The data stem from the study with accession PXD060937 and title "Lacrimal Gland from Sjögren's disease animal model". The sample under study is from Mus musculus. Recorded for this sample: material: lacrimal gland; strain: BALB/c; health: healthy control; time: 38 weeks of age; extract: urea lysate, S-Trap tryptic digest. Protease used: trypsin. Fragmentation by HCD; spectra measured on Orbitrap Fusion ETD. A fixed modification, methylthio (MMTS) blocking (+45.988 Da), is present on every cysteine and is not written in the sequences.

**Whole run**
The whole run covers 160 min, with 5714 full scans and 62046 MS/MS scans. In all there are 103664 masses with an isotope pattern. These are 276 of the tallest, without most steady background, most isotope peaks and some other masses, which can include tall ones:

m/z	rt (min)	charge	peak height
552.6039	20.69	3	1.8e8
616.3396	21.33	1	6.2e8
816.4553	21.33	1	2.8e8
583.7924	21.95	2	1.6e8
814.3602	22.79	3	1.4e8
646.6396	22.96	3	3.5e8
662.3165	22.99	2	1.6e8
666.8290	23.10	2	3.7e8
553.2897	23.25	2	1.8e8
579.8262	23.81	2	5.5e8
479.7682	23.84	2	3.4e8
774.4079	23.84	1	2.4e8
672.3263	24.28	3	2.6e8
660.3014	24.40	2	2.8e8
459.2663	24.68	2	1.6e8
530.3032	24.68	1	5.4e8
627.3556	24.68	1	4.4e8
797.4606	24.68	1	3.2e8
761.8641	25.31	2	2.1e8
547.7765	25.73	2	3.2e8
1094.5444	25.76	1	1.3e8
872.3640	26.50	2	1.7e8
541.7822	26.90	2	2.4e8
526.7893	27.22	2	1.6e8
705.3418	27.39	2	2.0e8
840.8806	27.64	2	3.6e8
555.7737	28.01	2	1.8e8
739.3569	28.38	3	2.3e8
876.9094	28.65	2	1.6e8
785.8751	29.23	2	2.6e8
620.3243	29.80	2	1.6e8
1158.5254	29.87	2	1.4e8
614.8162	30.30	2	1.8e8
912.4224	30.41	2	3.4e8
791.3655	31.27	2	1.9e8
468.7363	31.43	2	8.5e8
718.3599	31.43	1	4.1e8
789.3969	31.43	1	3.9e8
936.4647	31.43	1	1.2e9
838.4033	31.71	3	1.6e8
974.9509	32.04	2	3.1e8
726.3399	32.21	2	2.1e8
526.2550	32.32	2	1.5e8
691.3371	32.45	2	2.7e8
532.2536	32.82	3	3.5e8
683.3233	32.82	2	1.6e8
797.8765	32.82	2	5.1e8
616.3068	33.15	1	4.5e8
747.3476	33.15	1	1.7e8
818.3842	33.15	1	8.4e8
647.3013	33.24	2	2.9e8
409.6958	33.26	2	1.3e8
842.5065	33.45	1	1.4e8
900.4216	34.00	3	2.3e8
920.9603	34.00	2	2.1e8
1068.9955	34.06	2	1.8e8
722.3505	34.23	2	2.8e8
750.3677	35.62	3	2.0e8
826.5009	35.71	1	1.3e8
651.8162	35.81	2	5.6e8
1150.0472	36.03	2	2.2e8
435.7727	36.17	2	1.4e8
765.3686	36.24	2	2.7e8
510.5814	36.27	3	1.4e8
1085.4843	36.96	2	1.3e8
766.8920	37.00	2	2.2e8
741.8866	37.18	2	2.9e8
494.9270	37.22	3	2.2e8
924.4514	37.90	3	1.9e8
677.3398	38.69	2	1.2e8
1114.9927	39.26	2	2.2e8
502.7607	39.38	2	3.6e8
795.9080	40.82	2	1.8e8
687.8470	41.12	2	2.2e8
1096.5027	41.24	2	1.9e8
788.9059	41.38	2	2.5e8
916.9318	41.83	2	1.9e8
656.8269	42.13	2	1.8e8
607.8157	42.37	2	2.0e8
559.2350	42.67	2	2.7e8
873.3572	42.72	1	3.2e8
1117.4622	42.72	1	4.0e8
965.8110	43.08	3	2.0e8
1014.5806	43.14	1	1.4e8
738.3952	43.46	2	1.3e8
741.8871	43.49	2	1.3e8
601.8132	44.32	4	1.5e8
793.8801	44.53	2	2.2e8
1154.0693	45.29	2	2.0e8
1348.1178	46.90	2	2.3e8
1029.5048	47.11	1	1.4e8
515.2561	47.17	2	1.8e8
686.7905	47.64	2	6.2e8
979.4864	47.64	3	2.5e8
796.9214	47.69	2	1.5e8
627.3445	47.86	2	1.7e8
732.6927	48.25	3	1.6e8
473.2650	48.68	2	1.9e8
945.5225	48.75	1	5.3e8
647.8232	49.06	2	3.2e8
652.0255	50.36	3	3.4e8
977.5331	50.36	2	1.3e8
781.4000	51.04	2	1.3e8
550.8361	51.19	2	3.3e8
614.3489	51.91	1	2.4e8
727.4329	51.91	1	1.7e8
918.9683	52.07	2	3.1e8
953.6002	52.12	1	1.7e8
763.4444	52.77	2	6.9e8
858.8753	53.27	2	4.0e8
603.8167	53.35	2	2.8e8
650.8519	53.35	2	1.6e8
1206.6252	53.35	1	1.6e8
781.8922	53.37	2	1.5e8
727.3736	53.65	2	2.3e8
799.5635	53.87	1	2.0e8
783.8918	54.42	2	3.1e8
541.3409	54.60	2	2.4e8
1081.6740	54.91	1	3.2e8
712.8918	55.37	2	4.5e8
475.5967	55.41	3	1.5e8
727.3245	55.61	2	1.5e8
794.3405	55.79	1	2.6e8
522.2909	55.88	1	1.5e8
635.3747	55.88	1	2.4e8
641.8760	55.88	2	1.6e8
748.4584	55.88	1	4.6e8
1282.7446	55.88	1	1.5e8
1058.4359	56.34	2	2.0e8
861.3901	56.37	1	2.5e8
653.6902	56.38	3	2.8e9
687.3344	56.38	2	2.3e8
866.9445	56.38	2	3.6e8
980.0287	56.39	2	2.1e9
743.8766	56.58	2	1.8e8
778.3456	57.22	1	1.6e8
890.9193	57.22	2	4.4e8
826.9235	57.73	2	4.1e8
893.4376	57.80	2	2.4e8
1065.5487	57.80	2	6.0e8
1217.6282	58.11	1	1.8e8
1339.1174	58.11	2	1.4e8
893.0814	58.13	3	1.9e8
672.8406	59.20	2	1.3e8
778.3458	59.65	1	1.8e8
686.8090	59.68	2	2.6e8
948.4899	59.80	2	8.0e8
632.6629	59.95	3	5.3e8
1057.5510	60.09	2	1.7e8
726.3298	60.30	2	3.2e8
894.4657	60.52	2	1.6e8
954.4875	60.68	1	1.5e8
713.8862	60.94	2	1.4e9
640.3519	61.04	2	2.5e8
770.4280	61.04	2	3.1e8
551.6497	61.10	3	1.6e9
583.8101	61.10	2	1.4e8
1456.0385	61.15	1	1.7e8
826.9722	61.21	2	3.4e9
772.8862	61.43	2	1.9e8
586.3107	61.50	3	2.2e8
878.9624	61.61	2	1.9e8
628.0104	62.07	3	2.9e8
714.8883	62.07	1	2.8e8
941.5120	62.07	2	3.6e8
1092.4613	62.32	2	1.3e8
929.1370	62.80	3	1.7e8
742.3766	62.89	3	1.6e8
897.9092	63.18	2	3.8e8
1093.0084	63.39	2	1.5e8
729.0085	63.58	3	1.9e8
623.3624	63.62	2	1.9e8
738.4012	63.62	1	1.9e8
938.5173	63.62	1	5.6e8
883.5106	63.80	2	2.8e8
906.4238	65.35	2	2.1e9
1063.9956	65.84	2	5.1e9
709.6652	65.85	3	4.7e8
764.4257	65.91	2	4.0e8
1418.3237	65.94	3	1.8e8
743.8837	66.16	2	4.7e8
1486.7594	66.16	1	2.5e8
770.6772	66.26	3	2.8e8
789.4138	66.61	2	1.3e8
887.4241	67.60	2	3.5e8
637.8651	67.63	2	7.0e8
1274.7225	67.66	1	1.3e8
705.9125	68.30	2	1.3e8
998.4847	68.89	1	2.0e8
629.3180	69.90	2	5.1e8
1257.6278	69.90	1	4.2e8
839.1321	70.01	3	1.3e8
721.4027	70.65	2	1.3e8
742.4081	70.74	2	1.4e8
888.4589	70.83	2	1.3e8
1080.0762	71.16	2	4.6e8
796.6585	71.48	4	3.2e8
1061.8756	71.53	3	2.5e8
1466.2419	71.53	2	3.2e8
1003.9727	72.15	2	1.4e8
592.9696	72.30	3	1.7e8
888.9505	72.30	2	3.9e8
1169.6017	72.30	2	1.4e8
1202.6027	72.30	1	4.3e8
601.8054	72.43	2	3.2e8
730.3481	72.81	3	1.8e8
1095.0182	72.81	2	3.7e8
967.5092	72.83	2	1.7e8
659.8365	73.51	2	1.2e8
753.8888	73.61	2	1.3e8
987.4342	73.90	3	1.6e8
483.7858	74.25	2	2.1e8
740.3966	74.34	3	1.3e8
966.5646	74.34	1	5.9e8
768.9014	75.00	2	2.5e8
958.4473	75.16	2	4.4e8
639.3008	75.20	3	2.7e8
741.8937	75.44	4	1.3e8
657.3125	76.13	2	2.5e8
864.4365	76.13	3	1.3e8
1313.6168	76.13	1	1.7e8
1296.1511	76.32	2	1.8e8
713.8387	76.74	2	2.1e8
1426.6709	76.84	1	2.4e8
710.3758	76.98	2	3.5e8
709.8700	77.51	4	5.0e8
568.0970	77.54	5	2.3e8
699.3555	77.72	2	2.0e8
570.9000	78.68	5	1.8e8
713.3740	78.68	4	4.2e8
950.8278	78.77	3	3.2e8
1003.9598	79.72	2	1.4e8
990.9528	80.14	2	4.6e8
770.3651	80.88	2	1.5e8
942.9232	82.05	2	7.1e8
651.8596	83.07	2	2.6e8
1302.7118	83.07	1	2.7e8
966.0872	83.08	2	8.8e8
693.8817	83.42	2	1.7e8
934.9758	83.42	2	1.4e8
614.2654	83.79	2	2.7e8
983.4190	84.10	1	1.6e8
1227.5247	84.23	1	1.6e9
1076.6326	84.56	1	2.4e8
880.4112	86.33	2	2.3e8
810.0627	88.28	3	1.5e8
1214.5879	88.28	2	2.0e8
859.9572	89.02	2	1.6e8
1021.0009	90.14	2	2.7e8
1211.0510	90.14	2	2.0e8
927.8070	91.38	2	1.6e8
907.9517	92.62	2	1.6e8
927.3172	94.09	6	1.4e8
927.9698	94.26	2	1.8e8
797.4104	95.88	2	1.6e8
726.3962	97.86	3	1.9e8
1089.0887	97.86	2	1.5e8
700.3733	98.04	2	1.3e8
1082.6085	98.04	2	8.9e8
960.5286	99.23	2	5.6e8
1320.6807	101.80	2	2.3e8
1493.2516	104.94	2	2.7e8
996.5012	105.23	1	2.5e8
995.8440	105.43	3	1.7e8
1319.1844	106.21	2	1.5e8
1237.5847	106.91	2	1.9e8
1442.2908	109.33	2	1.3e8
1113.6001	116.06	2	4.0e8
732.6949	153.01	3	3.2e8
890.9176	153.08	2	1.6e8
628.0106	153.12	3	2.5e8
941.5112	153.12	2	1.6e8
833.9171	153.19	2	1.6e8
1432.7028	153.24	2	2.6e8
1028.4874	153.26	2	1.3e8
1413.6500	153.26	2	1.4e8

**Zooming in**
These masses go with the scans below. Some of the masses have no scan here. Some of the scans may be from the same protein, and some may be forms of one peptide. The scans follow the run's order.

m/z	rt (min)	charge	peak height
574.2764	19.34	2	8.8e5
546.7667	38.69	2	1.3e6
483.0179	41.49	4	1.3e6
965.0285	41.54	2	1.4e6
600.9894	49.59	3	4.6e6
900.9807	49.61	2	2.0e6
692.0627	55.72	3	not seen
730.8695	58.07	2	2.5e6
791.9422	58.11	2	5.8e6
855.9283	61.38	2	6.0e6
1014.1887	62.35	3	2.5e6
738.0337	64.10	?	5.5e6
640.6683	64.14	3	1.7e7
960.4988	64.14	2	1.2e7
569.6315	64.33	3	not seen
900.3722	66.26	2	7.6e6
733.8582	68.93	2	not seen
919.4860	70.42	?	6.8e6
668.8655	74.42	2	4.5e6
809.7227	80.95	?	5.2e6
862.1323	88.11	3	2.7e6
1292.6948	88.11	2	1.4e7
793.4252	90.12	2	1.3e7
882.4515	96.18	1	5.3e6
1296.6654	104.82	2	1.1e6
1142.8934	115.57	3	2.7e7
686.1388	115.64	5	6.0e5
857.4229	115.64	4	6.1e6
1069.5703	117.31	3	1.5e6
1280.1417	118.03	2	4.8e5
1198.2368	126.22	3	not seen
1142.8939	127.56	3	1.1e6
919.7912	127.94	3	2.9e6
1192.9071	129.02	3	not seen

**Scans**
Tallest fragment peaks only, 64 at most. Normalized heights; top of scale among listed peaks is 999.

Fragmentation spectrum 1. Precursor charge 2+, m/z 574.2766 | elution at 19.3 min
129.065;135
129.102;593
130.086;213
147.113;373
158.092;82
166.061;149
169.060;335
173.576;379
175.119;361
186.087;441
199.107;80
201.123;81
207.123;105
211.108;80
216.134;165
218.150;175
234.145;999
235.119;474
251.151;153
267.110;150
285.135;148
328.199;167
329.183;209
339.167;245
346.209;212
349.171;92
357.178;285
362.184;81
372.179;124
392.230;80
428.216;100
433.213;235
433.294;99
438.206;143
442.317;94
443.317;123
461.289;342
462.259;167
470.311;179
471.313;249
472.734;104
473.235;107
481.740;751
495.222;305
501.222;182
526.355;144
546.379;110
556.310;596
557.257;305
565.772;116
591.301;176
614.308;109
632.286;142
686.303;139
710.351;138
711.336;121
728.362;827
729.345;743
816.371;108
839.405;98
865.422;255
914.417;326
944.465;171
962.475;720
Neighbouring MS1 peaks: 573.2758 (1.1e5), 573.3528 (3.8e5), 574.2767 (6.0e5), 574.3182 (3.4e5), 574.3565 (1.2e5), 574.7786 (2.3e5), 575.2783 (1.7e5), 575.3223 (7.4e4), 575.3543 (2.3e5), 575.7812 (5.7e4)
Rank 1: GQPHHELDSK - 99%
Ions assigned: 234.145 (y2) | 728.362 (y6) | 481.740 (y8(2+)) | 962.475 (y8) | 129.102 (y1-H2O) | 235.119 (internal-PH) | 186.087 (b2) | 147.113 (y1) | 169.060 (b2-NH3) | 914.417 (b8) | 557.257 (b5) | 495.222 (internal-HELD) | 865.422 (y7) | 433.213 (y7(2+)) | 130.086 (y1-NH3) | 501.222 (b9(2+)) | 591.301 (y5) | 944.465 (y8-H2O) | 462.259 (y4) | 216.134 (y2-H2O) | 267.110 (internal-HE) | 686.303 (b6) | 710.351 (y6-H2O) | 372.179 (internal-PHH) | 711.336 (y6-NH3) | 565.772 (p-NH3(2+)) | 614.308 (internal-PHHEL) | 473.235 (y8-H2O(2+) isotope) | 207.123 (internal-PH-CO) | 472.734 (y8-H2O(2+)) | 349.171 (y3) | 158.092 (a2)

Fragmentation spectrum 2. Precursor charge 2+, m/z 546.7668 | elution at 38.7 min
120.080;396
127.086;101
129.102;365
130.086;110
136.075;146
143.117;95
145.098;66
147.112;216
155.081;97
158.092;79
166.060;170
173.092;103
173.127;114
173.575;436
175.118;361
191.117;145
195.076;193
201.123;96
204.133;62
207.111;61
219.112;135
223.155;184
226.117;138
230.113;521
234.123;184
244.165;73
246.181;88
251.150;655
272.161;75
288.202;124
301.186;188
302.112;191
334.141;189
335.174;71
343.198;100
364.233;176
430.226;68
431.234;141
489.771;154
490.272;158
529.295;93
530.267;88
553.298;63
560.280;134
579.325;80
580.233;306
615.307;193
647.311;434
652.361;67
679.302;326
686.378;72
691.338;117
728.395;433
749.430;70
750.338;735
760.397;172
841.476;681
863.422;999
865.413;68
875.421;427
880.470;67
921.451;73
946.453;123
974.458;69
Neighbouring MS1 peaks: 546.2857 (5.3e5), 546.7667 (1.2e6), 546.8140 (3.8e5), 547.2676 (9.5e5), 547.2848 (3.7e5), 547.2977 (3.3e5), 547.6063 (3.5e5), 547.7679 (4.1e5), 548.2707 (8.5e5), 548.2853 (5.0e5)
Rank 1: TQLAVCQQR - 99%
Ions assigned: 863.422 (y7) | 750.338 (y6) | 230.113 (b2) | 175.118 (y1) | 679.302 (y5) | 580.233 (y4) | 431.234 (y3) | 343.198 (b3) | 158.092 (y1-NH3) | 974.458 (y8-NH3)
Probable co-eluting peptide: FADLSEAANR/2 at m/z 547.27, with 219.112 (b2) | 334.141 (b3) | 560.280 (y5) | 647.311 (y6) | 760.397 (y7) | 875.421 (y8) | 946.453 (y9)

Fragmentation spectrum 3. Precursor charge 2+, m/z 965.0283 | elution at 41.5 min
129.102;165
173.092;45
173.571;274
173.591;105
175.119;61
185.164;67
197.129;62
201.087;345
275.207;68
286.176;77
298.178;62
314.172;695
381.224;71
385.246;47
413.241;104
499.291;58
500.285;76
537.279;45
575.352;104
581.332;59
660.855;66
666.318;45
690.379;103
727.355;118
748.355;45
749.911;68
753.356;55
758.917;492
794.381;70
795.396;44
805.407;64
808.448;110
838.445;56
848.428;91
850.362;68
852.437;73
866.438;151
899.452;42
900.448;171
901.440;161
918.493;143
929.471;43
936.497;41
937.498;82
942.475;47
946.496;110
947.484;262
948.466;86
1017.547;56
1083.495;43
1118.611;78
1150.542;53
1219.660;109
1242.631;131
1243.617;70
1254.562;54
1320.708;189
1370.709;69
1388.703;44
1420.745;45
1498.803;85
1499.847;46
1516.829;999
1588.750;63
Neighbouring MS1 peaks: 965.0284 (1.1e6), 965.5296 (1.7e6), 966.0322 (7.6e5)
Rank 1: AEIVPVTTTVLDDKGDKK - 99%
Ions assigned: 1516.829 (y14) | 314.172 (b3) | 758.917 (y14(2+)) | 201.087 (b2) | 1320.708 (y12) | 129.102 (y1-H2O) | 918.493 (y8) | 808.448 (y15(2+)) | 1219.660 (y11) | 575.352 (y5) | 413.241 (b4) | 690.379 (y6) | 1498.803 (y14-H2O) | 1118.611 (y10) | 286.176 (a3) | 500.285 (y9-H2O(2+)) | 749.911 (y14-H2O(2+)) | 275.207 (y2) | 660.855 (y12(2+)) | 805.407 (y7) | 197.129 (internal-VP) | 298.178 (internal-PVT) | 1017.547 (y9) | 385.246 (a4) | 173.092 (a2)

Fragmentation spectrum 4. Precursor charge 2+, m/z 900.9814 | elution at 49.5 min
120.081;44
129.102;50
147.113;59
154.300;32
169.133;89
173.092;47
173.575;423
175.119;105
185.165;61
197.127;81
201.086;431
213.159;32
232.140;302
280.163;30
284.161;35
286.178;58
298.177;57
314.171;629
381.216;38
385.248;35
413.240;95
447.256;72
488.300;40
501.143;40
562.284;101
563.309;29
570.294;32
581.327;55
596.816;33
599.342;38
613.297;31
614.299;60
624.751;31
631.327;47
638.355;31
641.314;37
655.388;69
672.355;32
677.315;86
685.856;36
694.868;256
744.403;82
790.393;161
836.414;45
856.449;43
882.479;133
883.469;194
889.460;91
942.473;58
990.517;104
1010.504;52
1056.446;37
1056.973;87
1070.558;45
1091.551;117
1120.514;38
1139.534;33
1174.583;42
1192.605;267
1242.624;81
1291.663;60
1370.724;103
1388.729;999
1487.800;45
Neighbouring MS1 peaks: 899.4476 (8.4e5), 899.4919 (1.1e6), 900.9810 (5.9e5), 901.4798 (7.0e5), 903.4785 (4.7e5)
Relative to scan 3, the neutral mass is about 128.09 Da lighter. Shared peaks include scan 3's b2, b3 and b4. Moved by the same mass: scan 3's y2 to 147.113 (y1 here), y5 to 447.256 (y4 here), y6 to 562.284 (y5 here), y7 to 677.315 (y6 here), y8 to 790.393 (y7 here).
Rank 1: AEIVPVTTTVLDDKGDK - 99%
Ions assigned: 1388.729 (y13) | 314.171 (b3) | 201.086 (b2) | 1192.605 (y11) | 694.868 (y13(2+)) | 790.393 (y7) | 1091.551 (y10) | 990.517 (y9) | 1370.724 (y13-H2O) | 562.284 (y5) | 413.240 (b4) | 889.460 (y8) | 169.133 (internal-VP-CO) | 677.315 (y6) | 744.403 (y14(2+)) | 197.127 (internal-VP) | 447.256 (y4) | 185.165 (internal-IV-CO) | 1291.663 (y12) | 147.113 (y1) | 286.178 (a3) | 298.177 (internal-PVT) | 129.102 (y1-H2O) | 173.092 (a2) | 1487.800 (y14) | 1174.583 (y11-H2O) | 599.342 (internal-PVTTTV) | 685.856 (y13-H2O(2+)) | 213.159 (internal-IV) | 280.163 (internal-PVT-H2O)

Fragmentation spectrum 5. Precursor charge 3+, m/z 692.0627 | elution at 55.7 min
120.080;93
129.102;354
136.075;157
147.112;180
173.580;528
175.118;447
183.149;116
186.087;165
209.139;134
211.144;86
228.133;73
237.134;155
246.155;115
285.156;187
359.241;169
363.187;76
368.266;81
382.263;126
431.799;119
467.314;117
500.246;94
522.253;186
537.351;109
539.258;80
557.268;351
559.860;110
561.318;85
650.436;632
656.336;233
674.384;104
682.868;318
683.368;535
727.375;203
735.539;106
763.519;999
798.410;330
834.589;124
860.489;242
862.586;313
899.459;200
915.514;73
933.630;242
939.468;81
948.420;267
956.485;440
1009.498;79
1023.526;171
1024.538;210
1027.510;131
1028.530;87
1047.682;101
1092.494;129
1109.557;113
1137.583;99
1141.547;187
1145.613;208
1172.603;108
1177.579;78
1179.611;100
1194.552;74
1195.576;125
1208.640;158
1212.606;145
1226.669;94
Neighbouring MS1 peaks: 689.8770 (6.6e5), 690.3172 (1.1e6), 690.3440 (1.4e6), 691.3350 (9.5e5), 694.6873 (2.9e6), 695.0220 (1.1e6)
Rank 1: GRLPLLLVANAGTAAVGHTDK - 99%
Ions assigned: 763.519 (b7) | 650.436 (b6) | 956.485 (y10) | 129.102 (y1-H2O) | 557.268 (y5) | 798.410 (y8) | 862.586 (b8) | 933.630 (b9) | 656.336 (y6) | 727.375 (y7) | 899.459 (y9) | 285.156 (internal-VAN) | 1141.547 (y12) | 147.112 (y1) | 186.087 (internal-AN) | 1212.606 (y13) | 1027.510 (y11) | 382.263 (b7(2+)) | 1195.576 (y13-NH3) | 834.589 (a8) | 431.799 (b8(2+)) | 467.314 (b9(2+)) | 183.149 (internal-LP-CO) | 559.860 (b11(2+)) | 537.351 (b5) | 1047.682 (b10) | 500.246 (y4) | 211.144 (internal-LP) | 939.468 (y10-NH3) | 539.258 (y5-H2O) | 1009.498 (y11-H2O) | 363.187 (y3) | 228.133 (internal-AVG)

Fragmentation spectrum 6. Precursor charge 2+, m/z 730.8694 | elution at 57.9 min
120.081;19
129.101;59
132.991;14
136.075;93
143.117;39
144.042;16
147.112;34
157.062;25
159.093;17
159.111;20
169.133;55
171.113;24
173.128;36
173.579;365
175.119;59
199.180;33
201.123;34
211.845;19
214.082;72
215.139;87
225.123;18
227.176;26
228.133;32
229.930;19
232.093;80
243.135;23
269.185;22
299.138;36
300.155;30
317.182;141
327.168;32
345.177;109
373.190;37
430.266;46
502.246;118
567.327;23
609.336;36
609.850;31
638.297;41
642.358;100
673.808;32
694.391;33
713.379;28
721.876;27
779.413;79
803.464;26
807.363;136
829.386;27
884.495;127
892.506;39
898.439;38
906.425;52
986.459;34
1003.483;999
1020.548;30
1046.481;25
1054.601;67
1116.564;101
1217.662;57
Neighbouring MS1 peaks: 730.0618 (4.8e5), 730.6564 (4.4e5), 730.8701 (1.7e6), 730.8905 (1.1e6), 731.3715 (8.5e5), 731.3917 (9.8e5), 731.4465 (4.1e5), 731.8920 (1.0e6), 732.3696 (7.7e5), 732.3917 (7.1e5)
Rank 1: SSGLLPVGQQVCAR - 90%
Ions assigned: 1003.483 (y9) | 317.182 (a4) | 807.363 (y7) | 502.246 (y9(2+)) | 345.177 (b4) | 1116.564 (y10) | 232.093 (b3) | 214.082 (b3-H2O) | 175.119 (y1) | 906.425 (y8) | 143.117 (internal-GL-CO) | 609.336 (internal-PVGQQV) | 986.459 (y9-NH3) | 199.180 (internal-LL-CO) | 228.133 (internal-QV) | 327.168 (b4-H2O) | 721.876 (p-H2O(2+)) | 227.176 (internal-LL) | 157.062 (b2-H2O) | 171.113 (internal-GL)

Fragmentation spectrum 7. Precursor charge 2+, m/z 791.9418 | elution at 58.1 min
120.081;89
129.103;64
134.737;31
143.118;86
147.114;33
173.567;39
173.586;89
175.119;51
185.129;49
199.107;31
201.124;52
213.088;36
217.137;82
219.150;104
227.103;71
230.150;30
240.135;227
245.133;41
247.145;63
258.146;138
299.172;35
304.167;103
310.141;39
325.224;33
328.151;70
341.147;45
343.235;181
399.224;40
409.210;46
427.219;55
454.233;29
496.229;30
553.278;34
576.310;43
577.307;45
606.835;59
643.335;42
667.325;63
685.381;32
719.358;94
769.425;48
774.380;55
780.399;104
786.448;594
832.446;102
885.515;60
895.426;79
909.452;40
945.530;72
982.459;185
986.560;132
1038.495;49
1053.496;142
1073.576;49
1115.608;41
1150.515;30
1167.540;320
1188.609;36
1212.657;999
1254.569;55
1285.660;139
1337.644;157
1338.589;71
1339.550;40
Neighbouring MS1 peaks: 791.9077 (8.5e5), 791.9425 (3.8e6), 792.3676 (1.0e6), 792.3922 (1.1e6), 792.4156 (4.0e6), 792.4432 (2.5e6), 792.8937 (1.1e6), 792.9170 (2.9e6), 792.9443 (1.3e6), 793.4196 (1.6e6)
Rank 1: LSGIPETVPLSTVNR - 99%
Ions assigned: 1212.657 (y11) | 786.448 (y7) | 240.135 (b3-H2O) | 258.146 (b3) | 986.560 (y9) | 227.103 (internal-PE) | 328.151 (internal-PET) | 885.515 (y8) | 606.835 (y11(2+)) | 427.219 (internal-PETV) | 201.124 (b2) | 175.119 (y1) | 769.425 (y7-NH3) | 576.310 (y5) | 1115.608 (y10) | 399.224 (internal-PLST) | 310.141 (internal-PET-H2O) | 199.107 (internal-PE-CO) | 230.150 (a3)

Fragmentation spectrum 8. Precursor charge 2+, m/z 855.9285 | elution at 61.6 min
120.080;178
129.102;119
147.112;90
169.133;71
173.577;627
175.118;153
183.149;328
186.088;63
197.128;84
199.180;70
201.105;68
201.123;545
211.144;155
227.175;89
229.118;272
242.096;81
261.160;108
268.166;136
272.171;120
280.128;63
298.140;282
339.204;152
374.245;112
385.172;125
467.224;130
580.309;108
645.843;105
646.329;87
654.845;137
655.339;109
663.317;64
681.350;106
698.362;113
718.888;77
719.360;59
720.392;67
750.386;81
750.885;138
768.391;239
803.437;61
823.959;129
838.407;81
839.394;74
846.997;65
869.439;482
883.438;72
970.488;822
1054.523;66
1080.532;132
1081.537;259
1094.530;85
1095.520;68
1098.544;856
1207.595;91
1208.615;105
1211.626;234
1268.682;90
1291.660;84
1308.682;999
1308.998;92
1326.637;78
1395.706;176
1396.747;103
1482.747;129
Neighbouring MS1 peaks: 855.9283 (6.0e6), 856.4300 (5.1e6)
Rank 1: DLSSPIQTTSTLYER - 99%
Ions assigned: 1308.682 (y11) | 1098.544 (y9) | 970.488 (y8) | 201.123 (a2) | 869.439 (y7) | 183.149 (internal-PI-CO) | 298.140 (b3-H2O) | 229.118 (b2) | 768.391 (y6) | 1211.626 (y10) | 1395.706 (y12) | 211.144 (internal-PI) | 175.118 (y1) | 339.204 (internal-PIQ) | 654.845 (y11(2+)) | 1080.532 (y9-H2O) | 467.224 (y3) | 1482.747 (y13) | 385.172 (b4-H2O) | 698.362 (y12(2+)) | 580.309 (y4) | 681.350 (y5) | 645.843 (y11-H2O(2+)) | 646.329 (y11-NH3(2+)) | 1291.660 (y11-NH3) | 750.386 (y6-H2O)

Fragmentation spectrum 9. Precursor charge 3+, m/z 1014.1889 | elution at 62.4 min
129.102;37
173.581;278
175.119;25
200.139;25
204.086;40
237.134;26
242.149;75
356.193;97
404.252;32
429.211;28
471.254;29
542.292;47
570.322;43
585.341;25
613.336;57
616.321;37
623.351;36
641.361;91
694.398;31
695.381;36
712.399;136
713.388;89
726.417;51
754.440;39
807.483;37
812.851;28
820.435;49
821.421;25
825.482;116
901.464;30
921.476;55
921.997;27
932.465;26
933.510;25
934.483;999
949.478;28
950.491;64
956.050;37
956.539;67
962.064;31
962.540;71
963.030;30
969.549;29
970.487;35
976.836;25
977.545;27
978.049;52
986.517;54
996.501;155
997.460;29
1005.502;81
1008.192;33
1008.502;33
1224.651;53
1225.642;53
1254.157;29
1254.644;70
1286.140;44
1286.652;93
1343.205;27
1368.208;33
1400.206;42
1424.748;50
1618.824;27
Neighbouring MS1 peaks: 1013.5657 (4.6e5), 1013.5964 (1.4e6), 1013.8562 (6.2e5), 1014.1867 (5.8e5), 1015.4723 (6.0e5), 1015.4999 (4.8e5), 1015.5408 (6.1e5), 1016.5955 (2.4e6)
Rank 1: IQNIGEQGHM[Oxidation]ALLGHSLGAYISTLDKEK selected as M+1 - 85%
Ions assigned: 356.193 (b3) | 1286.652 (y24(2+) isotope) | 242.149 (b2) | 1224.651 (y11) | 1424.748 (y13) | 820.435 (y7) | 1286.140 (y24(2+)) | 129.102 (y1-H2O) | 1008.192 (p-NH3(3+)) | 404.252 (y3) | 1618.824 (y15) | 933.510 (y8)

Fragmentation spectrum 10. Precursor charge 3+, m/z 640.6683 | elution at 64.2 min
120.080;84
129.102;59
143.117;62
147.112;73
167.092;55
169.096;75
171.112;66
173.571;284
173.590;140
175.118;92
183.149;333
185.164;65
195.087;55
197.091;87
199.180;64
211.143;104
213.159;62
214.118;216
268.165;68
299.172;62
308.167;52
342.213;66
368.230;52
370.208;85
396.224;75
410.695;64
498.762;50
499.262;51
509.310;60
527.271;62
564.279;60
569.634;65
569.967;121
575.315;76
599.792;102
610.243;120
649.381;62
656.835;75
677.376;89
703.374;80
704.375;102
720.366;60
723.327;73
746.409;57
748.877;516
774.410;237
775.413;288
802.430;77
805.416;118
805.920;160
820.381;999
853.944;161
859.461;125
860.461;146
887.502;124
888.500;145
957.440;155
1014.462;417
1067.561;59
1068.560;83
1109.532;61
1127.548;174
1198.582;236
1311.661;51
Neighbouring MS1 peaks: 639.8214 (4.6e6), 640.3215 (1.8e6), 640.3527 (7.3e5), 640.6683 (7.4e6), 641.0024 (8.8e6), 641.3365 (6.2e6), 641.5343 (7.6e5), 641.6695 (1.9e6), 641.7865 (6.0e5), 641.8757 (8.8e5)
Rank 1: VNPLGGAIALGHPLGCTGAR - 99%
Ions assigned: 820.381 (y8) | 748.877 (y16(2+)) | 1014.462 (y10) | 183.149 (internal-PL-CO) | 1198.582 (y12) | 214.118 (b2) | 1127.548 (y11) | 853.944 (y18(2+)) | 805.920 (y17(2+) isotope) | 957.440 (y9) | 569.967 (y18(3+) isotope) | 610.243 (y6) | 805.416 (y17(2+)) | 211.143 (internal-PL) | 599.792 (y12(2+)) | 175.118 (y1) | 197.091 (b2-NH3) | 396.224 (internal-PLGGA) | 723.327 (y7) | 268.165 (internal-PLG) | 171.112 (internal-LG) | 569.634 (y18(3+)) | 410.695 (y8(2+)) | 143.117 (internal-LG-CO) | 299.172 (internal-LGGA) | 1109.532 (y11-H2O) | 509.310 (internal-PLGGAI) | 720.366 (y15(2+)) | 564.279 (y11(2+)) | 195.087 (internal-GH) | 167.092 (internal-GH-CO) | 1311.661 (y13)

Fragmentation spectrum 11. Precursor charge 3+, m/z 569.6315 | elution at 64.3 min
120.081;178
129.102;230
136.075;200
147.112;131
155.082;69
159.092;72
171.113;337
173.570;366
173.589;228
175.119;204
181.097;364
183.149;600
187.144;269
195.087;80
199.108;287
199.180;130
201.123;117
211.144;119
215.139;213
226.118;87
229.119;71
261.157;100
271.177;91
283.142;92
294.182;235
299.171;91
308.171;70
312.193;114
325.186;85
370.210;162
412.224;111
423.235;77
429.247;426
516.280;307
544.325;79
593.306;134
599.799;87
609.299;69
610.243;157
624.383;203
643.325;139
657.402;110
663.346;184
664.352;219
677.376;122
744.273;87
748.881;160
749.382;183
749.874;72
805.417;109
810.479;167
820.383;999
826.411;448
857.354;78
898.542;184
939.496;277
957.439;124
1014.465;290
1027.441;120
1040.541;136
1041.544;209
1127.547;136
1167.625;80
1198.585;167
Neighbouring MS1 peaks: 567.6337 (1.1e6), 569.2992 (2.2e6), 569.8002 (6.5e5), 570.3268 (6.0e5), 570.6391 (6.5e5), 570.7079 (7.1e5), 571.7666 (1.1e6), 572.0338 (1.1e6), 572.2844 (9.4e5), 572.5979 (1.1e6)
Compared with scan 10, this peptide measures about 213.11 Da lighter. Shared peaks include that scan's y8, y9, y10, y11, y12, y12(2+), y16(2+) and y17(2+).
Rank 1: PLGGAIALGHPLGCTGAR - 99%
Ions assigned: 820.383 (y8) | 183.149 (a2) | 1014.465 (y10) | 175.119 (y1) | 749.382 (y16(2+) isotope) | 1198.585 (y12) | 748.881 (y16(2+)) | 610.243 (y6) | 643.325 (b14-H2O(2+)) | 1127.547 (y11) | 957.439 (y9) | 211.144 (b2) | 805.417 (y17(2+)) | 299.171 (internal-LGGA) | 599.799 (y12(2+)) | 325.186 (b4) | 308.171 (internal-LGH)

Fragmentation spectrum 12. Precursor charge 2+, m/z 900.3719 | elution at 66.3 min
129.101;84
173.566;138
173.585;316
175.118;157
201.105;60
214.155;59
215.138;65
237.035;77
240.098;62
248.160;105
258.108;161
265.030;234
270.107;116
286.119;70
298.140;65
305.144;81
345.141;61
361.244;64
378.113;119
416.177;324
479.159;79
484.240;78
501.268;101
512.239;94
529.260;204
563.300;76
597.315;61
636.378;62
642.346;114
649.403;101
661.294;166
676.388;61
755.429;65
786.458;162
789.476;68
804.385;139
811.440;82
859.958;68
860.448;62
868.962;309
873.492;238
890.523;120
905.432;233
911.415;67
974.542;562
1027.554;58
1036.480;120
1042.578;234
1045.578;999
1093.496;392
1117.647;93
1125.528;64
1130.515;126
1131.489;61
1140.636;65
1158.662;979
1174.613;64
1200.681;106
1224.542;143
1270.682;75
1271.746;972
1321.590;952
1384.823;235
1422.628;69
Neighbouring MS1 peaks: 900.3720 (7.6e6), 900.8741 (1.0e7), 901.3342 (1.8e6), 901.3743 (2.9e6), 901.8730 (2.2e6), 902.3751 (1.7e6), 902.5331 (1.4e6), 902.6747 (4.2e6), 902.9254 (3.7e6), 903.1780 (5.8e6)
Rank 1: DCLTPMGMTSENVAER - 99%
Ions assigned: 1321.590 (y12) | 1093.496 (y10) | 265.030 (b2) | 905.432 (y8) | 661.294 (y12(2+)) | 175.118 (y1) | 1224.542 (y11) | 804.385 (y7) | 1036.480 (y9) | 378.113 (b3) | 479.159 (b4) | 237.035 (a2) | 286.119 (internal-PMG) | 1422.628 (y13)

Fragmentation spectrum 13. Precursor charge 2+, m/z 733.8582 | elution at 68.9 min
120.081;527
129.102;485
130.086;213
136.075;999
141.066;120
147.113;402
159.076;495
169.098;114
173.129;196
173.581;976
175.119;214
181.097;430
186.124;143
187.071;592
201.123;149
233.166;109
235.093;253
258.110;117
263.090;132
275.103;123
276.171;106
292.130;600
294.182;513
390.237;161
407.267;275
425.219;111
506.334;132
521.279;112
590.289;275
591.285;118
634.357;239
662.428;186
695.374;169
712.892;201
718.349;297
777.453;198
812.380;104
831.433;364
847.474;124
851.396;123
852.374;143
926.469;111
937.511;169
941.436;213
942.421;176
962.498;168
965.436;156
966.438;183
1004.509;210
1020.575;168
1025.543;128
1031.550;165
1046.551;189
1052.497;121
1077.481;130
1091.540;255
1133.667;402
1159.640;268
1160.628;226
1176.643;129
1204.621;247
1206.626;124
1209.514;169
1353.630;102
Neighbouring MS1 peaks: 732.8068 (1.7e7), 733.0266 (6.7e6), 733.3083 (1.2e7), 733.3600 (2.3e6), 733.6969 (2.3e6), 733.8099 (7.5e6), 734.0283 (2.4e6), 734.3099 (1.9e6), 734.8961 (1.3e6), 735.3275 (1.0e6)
Rank 1: ICLEDNVLMSGVK - 99%
Ions assigned: 129.102 (y1-H2O) | 147.113 (y1) | 1091.540 (y10) | 235.093 (a2) | 1204.621 (y11) | 634.357 (y6) | 130.086 (y1-NH3) | 962.498 (y9) | 390.237 (y4) | 263.090 (b2) | 1077.481 (b9) | 847.474 (y8) | 521.279 (y5) | 1353.630 (y12)

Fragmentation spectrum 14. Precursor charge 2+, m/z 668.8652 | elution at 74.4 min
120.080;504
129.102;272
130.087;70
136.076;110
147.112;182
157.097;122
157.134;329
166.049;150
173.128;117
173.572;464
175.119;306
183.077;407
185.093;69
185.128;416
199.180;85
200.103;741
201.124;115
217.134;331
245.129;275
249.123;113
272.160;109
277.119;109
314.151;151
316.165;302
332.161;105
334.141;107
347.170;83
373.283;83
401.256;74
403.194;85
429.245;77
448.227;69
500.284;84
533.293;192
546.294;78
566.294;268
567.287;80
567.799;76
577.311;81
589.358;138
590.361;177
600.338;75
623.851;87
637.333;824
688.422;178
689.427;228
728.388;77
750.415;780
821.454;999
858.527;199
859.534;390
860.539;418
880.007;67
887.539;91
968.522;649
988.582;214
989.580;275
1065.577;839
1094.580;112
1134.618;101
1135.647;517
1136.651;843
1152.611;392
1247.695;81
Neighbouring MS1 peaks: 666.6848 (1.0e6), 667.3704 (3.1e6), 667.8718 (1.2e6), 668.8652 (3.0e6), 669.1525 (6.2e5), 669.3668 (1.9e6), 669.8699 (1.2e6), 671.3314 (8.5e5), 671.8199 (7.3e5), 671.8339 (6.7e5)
Rank 1: ALSPFAIAYLDR - 99%
Ions assigned: 821.454 (y7) | 1065.577 (y9) | 637.333 (y5) | 750.415 (y6) | 968.522 (y8) | 120.080 (F immonium) | 185.128 (b2) | 1152.611 (y10) | 217.134 (internal-PF-CO) | 157.134 (a2) | 175.119 (y1) | 316.165 (internal-PFA) | 245.129 (internal-PF) | 566.294 (y4) | 533.293 (y9(2+)) | 314.151 (internal-SPF-H2O) | 157.097 (internal-SP-CO) | 173.128 (internal-LS-CO) | 201.124 (internal-LS) | 136.076 (Y immonium) | 272.160 (b3) | 332.161 (internal-SPF) | 1247.695 (y11-H2O) | 567.799 (y10-H2O(2+)) | 185.093 (internal-SP)

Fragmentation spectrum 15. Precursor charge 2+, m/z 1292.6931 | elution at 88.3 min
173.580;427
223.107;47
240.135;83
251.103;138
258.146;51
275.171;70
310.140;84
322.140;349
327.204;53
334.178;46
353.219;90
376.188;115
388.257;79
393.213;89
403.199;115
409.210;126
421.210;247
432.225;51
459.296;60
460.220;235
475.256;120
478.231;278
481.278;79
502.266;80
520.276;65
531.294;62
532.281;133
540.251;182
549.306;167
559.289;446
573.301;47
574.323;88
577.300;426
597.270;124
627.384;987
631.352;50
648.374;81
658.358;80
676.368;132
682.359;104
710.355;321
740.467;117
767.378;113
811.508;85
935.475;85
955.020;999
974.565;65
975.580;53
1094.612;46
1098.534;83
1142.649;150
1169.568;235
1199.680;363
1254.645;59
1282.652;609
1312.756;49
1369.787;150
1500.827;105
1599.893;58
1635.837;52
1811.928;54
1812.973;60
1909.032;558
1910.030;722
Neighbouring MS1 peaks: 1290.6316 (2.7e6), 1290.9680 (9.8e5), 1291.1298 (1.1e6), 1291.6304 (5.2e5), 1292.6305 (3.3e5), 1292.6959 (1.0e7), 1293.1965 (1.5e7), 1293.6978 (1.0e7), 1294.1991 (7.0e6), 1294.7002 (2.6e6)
Rank 1: SYAVVGVPPDVMGIGPAYAIPAALQK - 99%
Ions assigned: 955.020 (y19(2+)) | 627.384 (y6) | 1910.030 (y19 isotope) | 1909.032 (y19) | 559.289 (b6-H2O) | 577.300 (b6) | 1199.680 (y12) | 322.140 (b3) | 421.210 (b4) | 540.251 (internal-PPDVM) | 549.306 (a6) | 1369.787 (y14) | 1142.649 (y11) | 251.103 (b2) | 676.368 (b7) | 409.210 (internal-VPPD) | 597.270 (internal-PPDVMG) | 740.467 (y7) | 403.199 (b4-H2O) | 1500.827 (y15) | 353.219 (internal-VGVP) | 393.213 (a4) | 811.508 (y8) | 310.140 (internal-PPD) | 240.135 (internal-PAA) | 648.374 (y13-NH3(2+)) | 502.266 (b5-H2O) | 658.358 (b7-H2O) | 481.278 (internal-PAALQ) | 388.257 (y3) | 275.171 (y2) | 974.565 (y9) | 520.276 (b5) | 459.296 (y4) | 1599.893 (y16) | 327.204 (internal-AVVG) | 258.146 (y2-NH3) | 1312.756 (y13) | 223.107 (a2) | 334.178 (internal-YAV)

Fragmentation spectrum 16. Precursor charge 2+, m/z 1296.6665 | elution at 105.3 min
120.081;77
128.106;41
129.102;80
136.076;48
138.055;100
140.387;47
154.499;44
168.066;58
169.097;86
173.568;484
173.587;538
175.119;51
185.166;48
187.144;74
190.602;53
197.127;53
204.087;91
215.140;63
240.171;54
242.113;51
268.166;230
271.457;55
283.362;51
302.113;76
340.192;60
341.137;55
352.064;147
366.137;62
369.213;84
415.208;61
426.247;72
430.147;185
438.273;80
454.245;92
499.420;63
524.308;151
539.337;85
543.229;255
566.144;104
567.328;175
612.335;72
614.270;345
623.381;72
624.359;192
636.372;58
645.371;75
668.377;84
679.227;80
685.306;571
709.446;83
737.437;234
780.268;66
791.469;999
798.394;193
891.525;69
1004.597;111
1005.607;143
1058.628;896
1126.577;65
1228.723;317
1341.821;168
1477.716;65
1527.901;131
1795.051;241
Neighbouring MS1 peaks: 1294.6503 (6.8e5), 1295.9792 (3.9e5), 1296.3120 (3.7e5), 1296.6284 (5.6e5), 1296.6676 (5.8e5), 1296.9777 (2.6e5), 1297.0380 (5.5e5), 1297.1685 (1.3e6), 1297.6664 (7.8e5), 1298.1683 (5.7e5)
Rank 1: CDSMTLTPGLWLGLPAVPAVTLYK - 90%
Ions assigned: 791.469 (y7) | 1058.628 (y10) | 1228.723 (y12) | 1795.051 (y17) | 268.166 (internal-PGL) | 567.328 (internal-PGLWL) | 1341.821 (y13) | 524.308 (y4) | 352.064 (b3) | 1527.901 (y14) | 566.144 (b5-H2O) | 454.245 (internal-PGLW) | 369.213 (internal-LTPG) | 679.227 (b6-H2O) | 129.102 (y1-H2O) | 623.381 (y5) | 780.268 (b7-H2O) | 136.076 (Y immonium)

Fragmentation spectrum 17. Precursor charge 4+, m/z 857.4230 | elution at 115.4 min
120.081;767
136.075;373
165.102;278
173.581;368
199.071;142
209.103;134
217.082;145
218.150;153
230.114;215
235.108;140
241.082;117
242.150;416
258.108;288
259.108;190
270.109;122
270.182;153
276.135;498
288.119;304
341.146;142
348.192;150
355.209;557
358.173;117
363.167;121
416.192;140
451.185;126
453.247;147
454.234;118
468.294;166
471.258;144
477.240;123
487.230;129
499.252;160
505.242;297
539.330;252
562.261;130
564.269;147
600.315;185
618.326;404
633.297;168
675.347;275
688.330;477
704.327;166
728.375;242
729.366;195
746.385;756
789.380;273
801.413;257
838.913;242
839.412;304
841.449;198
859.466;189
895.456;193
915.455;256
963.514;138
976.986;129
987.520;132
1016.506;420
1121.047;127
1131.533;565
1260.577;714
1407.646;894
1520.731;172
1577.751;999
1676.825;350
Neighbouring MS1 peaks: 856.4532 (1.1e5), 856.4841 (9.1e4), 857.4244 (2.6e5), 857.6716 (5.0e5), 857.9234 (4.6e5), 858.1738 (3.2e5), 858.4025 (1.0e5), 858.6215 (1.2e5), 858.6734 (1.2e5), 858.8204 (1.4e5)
Rank 1: FQSAAIGALQEASEAYLVGLFEDTNLCAIHAK - 99%
Ions assigned: 1577.751 (y14) | 1407.646 (y12) | 120.081 (F immonium) | 746.385 (b8) | 1260.577 (y11) | 1131.533 (y10) | 355.209 (y3) | 276.135 (b2) | 688.330 (y6) | 1016.506 (y9) | 242.150 (internal-LQ) | 618.326 (b6) | 136.075 (Y immonium) | 1676.825 (y15) | 288.119 (internal-EAS) | 839.412 (y15(2+) isotope) | 505.242 (b5) | 258.108 (internal-QE) | 675.347 (b7) | 789.380 (y14(2+)) | 801.413 (y7) | 915.455 (y8) | 539.330 (y5) | 728.375 (b8-H2O) | 838.913 (y15(2+)) | 230.114 (y6(3+)) | 841.449 (b9-H2O) | 729.366 (b8-NH3) | 895.456 (y16(2+)) | 259.108 (b2-NH3) | 859.466 (b9) | 600.315 (b6-H2O) | 1520.731 (y13) | 704.327 (y12(2+)) | 468.294 (y4) | 270.182 (internal-LVG) | 218.150 (y2) | 348.192 (internal-AYL) | 217.082 (internal-SE) | 199.071 (internal-SE-H2O) | 235.108 (internal-AY) | 416.192 (b4-H2O) | 209.103 (internal-HA) | 987.520 (b10) | 976.986 (y17(2+)) | 487.230 (b5-H2O) | 451.185 (internal-SEAY) | 270.109 (internal-EAS-H2O) | 363.167 (b3) | 358.173 (internal-QSAA)

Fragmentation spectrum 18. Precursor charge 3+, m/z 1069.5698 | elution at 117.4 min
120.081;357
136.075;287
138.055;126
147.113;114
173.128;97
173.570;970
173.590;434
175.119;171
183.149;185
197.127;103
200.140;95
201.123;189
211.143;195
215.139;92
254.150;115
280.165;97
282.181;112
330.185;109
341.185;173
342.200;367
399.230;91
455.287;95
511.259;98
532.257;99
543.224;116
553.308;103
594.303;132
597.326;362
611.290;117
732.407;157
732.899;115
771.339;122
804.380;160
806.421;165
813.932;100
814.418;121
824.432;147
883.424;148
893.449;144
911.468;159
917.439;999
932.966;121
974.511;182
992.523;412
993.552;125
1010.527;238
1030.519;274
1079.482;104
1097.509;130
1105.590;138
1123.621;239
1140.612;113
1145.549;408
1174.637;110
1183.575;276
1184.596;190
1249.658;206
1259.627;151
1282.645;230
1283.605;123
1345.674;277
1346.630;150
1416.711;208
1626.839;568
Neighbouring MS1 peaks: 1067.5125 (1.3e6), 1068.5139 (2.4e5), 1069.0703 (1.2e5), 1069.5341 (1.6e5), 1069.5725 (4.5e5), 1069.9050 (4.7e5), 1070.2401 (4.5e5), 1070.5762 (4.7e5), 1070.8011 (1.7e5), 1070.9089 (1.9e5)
Rank 1: EPFHSILSVLSGLTVPIASIDIPSGWDVEK - 90%
Ions assigned: 917.439 (y8) | 1626.839 (y15) | 992.523 (b9-H2O) | 1145.549 (y10) | 342.200 (internal-IDI) | 597.326 (internal-PIASID) | 120.081 (F immonium) | 1345.674 (y12) | 1030.519 (y9) | 1123.621 (b10) | 1010.527 (b9) | 1416.711 (y13) | 1249.658 (b12-H2O) | 211.143 (internal-PI) | 201.123 (internal-SI) | 183.149 (internal-PI-CO) | 806.421 (b7-H2O) | 911.468 (b8) | 732.407 (b14-H2O(2+)) | 824.432 (b7) | 893.449 (b8-H2O) | 1105.590 (b10-H2O) | 543.224 (internal-PSGWD) | 147.113 (y1) | 282.181 (internal-PIA) | 197.127 (internal-VP) | 553.308 (b10-H2O(2+)) | 813.932 (y15(2+)) | 173.128 (internal-SI-CO) | 215.139 (internal-LT)

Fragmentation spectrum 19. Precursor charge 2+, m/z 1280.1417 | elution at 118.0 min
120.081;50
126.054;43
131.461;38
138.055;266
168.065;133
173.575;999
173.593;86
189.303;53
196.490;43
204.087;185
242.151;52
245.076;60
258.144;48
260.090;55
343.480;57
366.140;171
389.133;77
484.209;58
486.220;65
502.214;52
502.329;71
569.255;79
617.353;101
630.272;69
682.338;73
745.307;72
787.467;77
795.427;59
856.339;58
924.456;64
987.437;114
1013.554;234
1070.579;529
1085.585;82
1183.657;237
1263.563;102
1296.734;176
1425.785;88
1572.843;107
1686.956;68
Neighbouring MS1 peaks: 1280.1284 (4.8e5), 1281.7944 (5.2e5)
Rank 1: SGDELQDELFELLGPEGLDLIEK - 99%
Ions assigned: 1070.579 (y10) | 1183.657 (y11) | 1013.554 (y9) | 1296.734 (y12) | 987.437 (b9) | 1572.843 (y14) | 1263.563 (b11) | 617.353 (y5) | 1425.785 (y13) | 787.467 (y7) | 389.133 (b4) | 745.307 (b7) | 502.329 (y4) | 630.272 (b6) | 486.220 (internal-DELQ) | 245.076 (internal-DE) | 484.209 (b5-H2O) | 856.339 (b8-H2O) | 260.090 (b3) | 502.214 (b5) | 242.151 (internal-LQ) | 120.081 (F immonium) | 258.144 (y2-H2O)

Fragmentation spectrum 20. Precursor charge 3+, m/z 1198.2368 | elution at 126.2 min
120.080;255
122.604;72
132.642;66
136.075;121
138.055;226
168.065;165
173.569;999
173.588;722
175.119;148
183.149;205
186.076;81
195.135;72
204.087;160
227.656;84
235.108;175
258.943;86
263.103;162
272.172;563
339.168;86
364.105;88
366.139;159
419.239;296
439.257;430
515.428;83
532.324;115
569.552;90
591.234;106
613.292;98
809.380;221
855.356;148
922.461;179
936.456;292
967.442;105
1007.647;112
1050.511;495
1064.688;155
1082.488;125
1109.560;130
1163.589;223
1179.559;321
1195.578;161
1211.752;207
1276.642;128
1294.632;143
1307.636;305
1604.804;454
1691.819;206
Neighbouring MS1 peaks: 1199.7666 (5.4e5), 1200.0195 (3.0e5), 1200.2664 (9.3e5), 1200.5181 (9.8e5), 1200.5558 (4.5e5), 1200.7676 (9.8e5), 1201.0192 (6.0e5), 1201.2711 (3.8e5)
Rank 1: DFFPLLDFAYM[Oxidation]PNNSLSPSLQEQLCQLFPR - 90%
Ions assigned: 272.172 (y2) | 1050.511 (y8) | 1604.804 (y13) | 439.257 (internal-PLLD) | 1179.559 (y9) | 1307.636 (y10) | 419.239 (y3) | 120.080 (F immonium) | 809.380 (y6) | 1691.819 (y14) | 922.461 (y7) | 235.108 (a2) | 263.103 (b2) | 175.119 (y1) | 136.075 (Y immonium) | 532.324 (y4) | 613.292 (internal-PNNSLS)

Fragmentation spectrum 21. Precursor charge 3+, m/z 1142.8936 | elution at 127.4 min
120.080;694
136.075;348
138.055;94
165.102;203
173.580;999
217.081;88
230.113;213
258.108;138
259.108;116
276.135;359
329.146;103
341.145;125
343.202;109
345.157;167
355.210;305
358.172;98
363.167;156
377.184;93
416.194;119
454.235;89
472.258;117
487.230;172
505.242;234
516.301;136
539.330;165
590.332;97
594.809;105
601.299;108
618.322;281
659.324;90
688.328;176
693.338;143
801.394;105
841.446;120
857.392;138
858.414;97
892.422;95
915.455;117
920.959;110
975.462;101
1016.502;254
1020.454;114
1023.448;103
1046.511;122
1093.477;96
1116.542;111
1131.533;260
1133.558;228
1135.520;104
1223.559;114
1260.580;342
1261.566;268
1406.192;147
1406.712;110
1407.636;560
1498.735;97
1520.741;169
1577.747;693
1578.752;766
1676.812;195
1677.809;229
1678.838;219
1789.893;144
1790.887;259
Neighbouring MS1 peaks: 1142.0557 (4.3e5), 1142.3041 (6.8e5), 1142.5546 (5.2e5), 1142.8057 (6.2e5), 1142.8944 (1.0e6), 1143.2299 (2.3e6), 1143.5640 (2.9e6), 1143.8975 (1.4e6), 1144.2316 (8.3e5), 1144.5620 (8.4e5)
Same neutral mass as scan 17, at another charge, but 12 min later. Shared peaks include scan 17's y8, y9, y10, y11, y12, y13, y14 and y15.
Rank 1: FQSAAIGALQEASEAYLVGLFEDTNLCAIHAK - 99%
Ions assigned: 1578.752 (y14 isotope) | 120.080 (F immonium) | 1577.747 (y14) | 1407.636 (y12) | 276.135 (b2) | 136.075 (Y immonium) | 1260.580 (y11) | 355.210 (y3) | 618.322 (b6) | 1131.533 (y10) | 1790.887 (y16 isotope) | 1016.502 (y9) | 505.242 (b5) | 1677.809 (y15 isotope) | 230.113 (internal-SAA) | 1676.812 (y15) | 688.328 (y6) | 487.230 (b5-H2O) | 1520.741 (y13) | 345.157 (b3-H2O) | 539.330 (y5) | 363.167 (b3) | 1789.893 (y16) | 258.108 (internal-QE) | 841.446 (b9-H2O) | 416.194 (b4-H2O) | 915.455 (y8) | 259.108 (b2-NH3) | 601.299 (b6-NH3) | 329.146 (internal-QEA) | 358.172 (internal-QSAA) | 590.332 (a6) | 217.081 (internal-SE)

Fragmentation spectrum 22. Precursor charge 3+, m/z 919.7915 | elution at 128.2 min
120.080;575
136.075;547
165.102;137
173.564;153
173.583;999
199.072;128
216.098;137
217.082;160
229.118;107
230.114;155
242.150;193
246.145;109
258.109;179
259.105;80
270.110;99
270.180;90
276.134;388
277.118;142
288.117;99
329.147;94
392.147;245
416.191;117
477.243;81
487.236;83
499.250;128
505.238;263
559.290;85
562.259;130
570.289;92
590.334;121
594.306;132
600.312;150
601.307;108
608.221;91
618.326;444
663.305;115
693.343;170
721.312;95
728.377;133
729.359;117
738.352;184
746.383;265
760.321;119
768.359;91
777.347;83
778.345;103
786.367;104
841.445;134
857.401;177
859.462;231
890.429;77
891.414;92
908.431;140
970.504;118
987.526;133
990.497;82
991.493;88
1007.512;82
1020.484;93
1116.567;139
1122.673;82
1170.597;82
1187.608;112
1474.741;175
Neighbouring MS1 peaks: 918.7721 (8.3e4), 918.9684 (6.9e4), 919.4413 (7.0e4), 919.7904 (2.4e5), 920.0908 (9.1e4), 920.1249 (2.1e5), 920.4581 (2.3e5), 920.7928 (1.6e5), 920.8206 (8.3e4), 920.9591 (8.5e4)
Against scan 21, the neutral mass is about 669.31 Da lighter. The peaks in common include scan 21's b2, b5 and b6. Shifted by that mass: that scan's y8 to 246.145 (y2 here), y14 to 908.431 (y8 here), y15 to 1007.512 (y9 here).
Rank 1: FQSAAIGALQEASEAYLVGLFEDTNL - 90%
Ions assigned: 120.080 (F immonium) | 136.075 (Y immonium) | 618.326 (b6) | 276.134 (b2) | 746.383 (b8) | 505.238 (b5) | 392.147 (internal-FED) | 859.462 (b9) | 242.150 (internal-LQ) | 258.109 (internal-QE) | 217.082 (internal-SE) | 230.114 (internal-SAA) | 600.312 (b6-H2O) | 277.118 (internal-FE) | 908.431 (y8) | 1116.567 (b11) | 216.098 (internal-QS) | 841.445 (b9-H2O) | 987.526 (b10) | 728.377 (b8-H2O) | 199.072 (internal-SE-H2O) | 590.334 (a6) | 970.504 (b10-NH3) | 416.191 (b4-H2O) | 729.359 (b8-NH3) | 1187.608 (b12) | 246.145 (y2) | 601.307 (b6-NH3) | 229.118 (y2-NH3) | 270.110 (internal-EAS-H2O) | 288.117 (internal-EAS) | 721.312 (y6-NH3) | 329.147 (internal-QEA) | 891.414 (y8-NH3) | 270.180 (internal-LVG) | 487.236 (b5-H2O) | 1007.512 (y9) | 477.243 (a5) | 259.105 (b2-NH3) | 890.429 (y8-H2O)

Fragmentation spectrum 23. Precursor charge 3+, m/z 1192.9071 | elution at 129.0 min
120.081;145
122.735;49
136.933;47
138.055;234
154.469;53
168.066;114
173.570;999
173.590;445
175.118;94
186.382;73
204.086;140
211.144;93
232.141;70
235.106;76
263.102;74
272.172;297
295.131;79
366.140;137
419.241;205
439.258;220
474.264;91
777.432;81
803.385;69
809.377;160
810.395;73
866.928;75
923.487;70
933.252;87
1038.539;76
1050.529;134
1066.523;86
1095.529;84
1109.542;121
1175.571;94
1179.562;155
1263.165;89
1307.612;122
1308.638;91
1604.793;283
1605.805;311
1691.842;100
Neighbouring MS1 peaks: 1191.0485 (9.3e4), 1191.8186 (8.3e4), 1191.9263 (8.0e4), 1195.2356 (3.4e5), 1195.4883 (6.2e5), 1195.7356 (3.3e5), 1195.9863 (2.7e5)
Against scan 20, this peptide measures about 15.99 Da lighter. Recurring here: scan 20's y2, y3, y6, y8, y9, y10, y13 and y14.
Rank 1: DFFPLLDFAYMPNNSLSPSLQEQLCQLFPR - 90%
Ions assigned: 1605.805 (y13 isotope) | 272.172 (y2) | 1604.793 (y13) | 439.258 (internal-PLLD) | 419.241 (y3) | 809.377 (y6) | 1179.562 (y9) | 120.081 (F immonium) | 1050.529 (y8) | 1307.612 (y10) | 1691.842 (y14) | 175.118 (y1) | 1066.523 (b9) | 235.106 (a2) | 263.102 (b2)

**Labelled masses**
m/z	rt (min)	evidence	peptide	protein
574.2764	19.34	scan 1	GQPHHELDSK	Msi2
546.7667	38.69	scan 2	TQLAVCQQR	Fkbp4
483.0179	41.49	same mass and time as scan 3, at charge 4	AEIVPVTTTVLDDKGDKK	Acaa1a
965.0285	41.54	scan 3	AEIVPVTTTVLDDKGDKK	Acaa1a
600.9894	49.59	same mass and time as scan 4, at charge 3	AEIVPVTTTVLDDKGDK	Acaa1a
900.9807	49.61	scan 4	AEIVPVTTTVLDDKGDK	Acaa1a
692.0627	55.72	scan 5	GRLPLLLVANAGTAAVGHTDK	Pdxdc1
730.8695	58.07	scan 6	SSGLLPVGQQVCAR	Tmem214
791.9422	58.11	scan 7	LSGIPETVPLSTVNR	Acaa1a (or a close relative)
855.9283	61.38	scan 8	DLSSPIQTTSTLYER	Tmem214
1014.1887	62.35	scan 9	IQNIGEQGHM[Oxidation]ALLGHSLGAYISTLDKEK selected as M+1	Pdxdc1
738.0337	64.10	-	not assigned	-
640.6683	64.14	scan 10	VNPLGGAIALGHPLGCTGAR	Acaa1a (or a close relative)
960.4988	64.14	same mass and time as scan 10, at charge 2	VNPLGGAIALGHPLGCTGAR	Acaa1a (or a close relative)
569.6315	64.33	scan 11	PLGGAIALGHPLGCTGAR	Acaa1a (or a close relative)
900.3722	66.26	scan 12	DCLTPMGMTSENVAER	Acaa1a
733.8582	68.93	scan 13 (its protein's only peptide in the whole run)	ICLEDNVLMSGVK	Fam3c (rests on one peptide)
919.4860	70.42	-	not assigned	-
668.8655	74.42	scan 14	ALSPFAIAYLDR	Tmem214
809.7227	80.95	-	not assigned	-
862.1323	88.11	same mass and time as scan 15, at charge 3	SYAVVGVPPDVMGIGPAYAIPAALQK	Acaa1a (or a close relative)
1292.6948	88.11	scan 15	SYAVVGVPPDVMGIGPAYAIPAALQK	Acaa1a (or a close relative)
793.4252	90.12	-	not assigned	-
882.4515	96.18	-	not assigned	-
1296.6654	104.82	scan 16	CDSMTLTPGLWLGLPAVPAVTLYK	Pdxdc1
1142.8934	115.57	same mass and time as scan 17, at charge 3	FQSAAIGALQEASEAYLVGLFEDTNLCAIHAK	H3-3a (or a close relative)
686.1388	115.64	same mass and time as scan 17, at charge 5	FQSAAIGALQEASEAYLVGLFEDTNLCAIHAK	H3-3a (or a close relative)
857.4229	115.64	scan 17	FQSAAIGALQEASEAYLVGLFEDTNLCAIHAK	H3-3a (or a close relative)
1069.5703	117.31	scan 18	EPFHSILSVLSGLTVPIASIDIPSGWDVEK	Naxe
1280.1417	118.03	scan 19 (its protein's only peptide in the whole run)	SGDELQDELFELLGPEGLDLIEK	Ascc3 (rests on one peptide)
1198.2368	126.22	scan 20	DFFPLLDFAYM[Oxidation]PNNSLSPSLQEQLCQLFPR	Tmem214
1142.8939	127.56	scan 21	FQSAAIGALQEASEAYLVGLFEDTNLCAIHAK	H3-3a (or a close relative)
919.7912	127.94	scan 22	FQSAAIGALQEASEAYLVGLFEDTNL	H3-3a (or a close relative)
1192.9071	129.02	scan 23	DFFPLLDFAYMPNNSLSPSLQEQLCQLFPR	Tmem214

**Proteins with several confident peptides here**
- Scans 3, 4, 7, 10, 11, 12 and 15: 7 peptides of 3-ketoacyl-CoA thiolase A, peroxisomal (Acaa1a, Q921H8). These scans cover residues 107-121, 176-191, 221-238, 306-331 and 366-385 of its 424 residues. 4 of the peptides could also come from a close relative.
- Scans 5, 9 and 16: 3 peptides of Pyridoxal-dependent decarboxylase domain-containing protein 1 (Pdxdc1, Q99K01). These scans cover residues 82-109, 232-252 and 292-315 of its 787 residues.
- Scans 6, 8, 14, 20 and 23: 4 peptides of Transmembrane protein 214 (Tmem214, Q8BM55). These scans cover residues 48-62, 289-300, 319-348 and 518-531 of its 687 residues.
- Scans 17, 21 and 22: 2 peptides of Histone H3.3 (H3-3a, P84244). These scans cover residues 85-116 of its 136 residues. Each could also come from a close relative.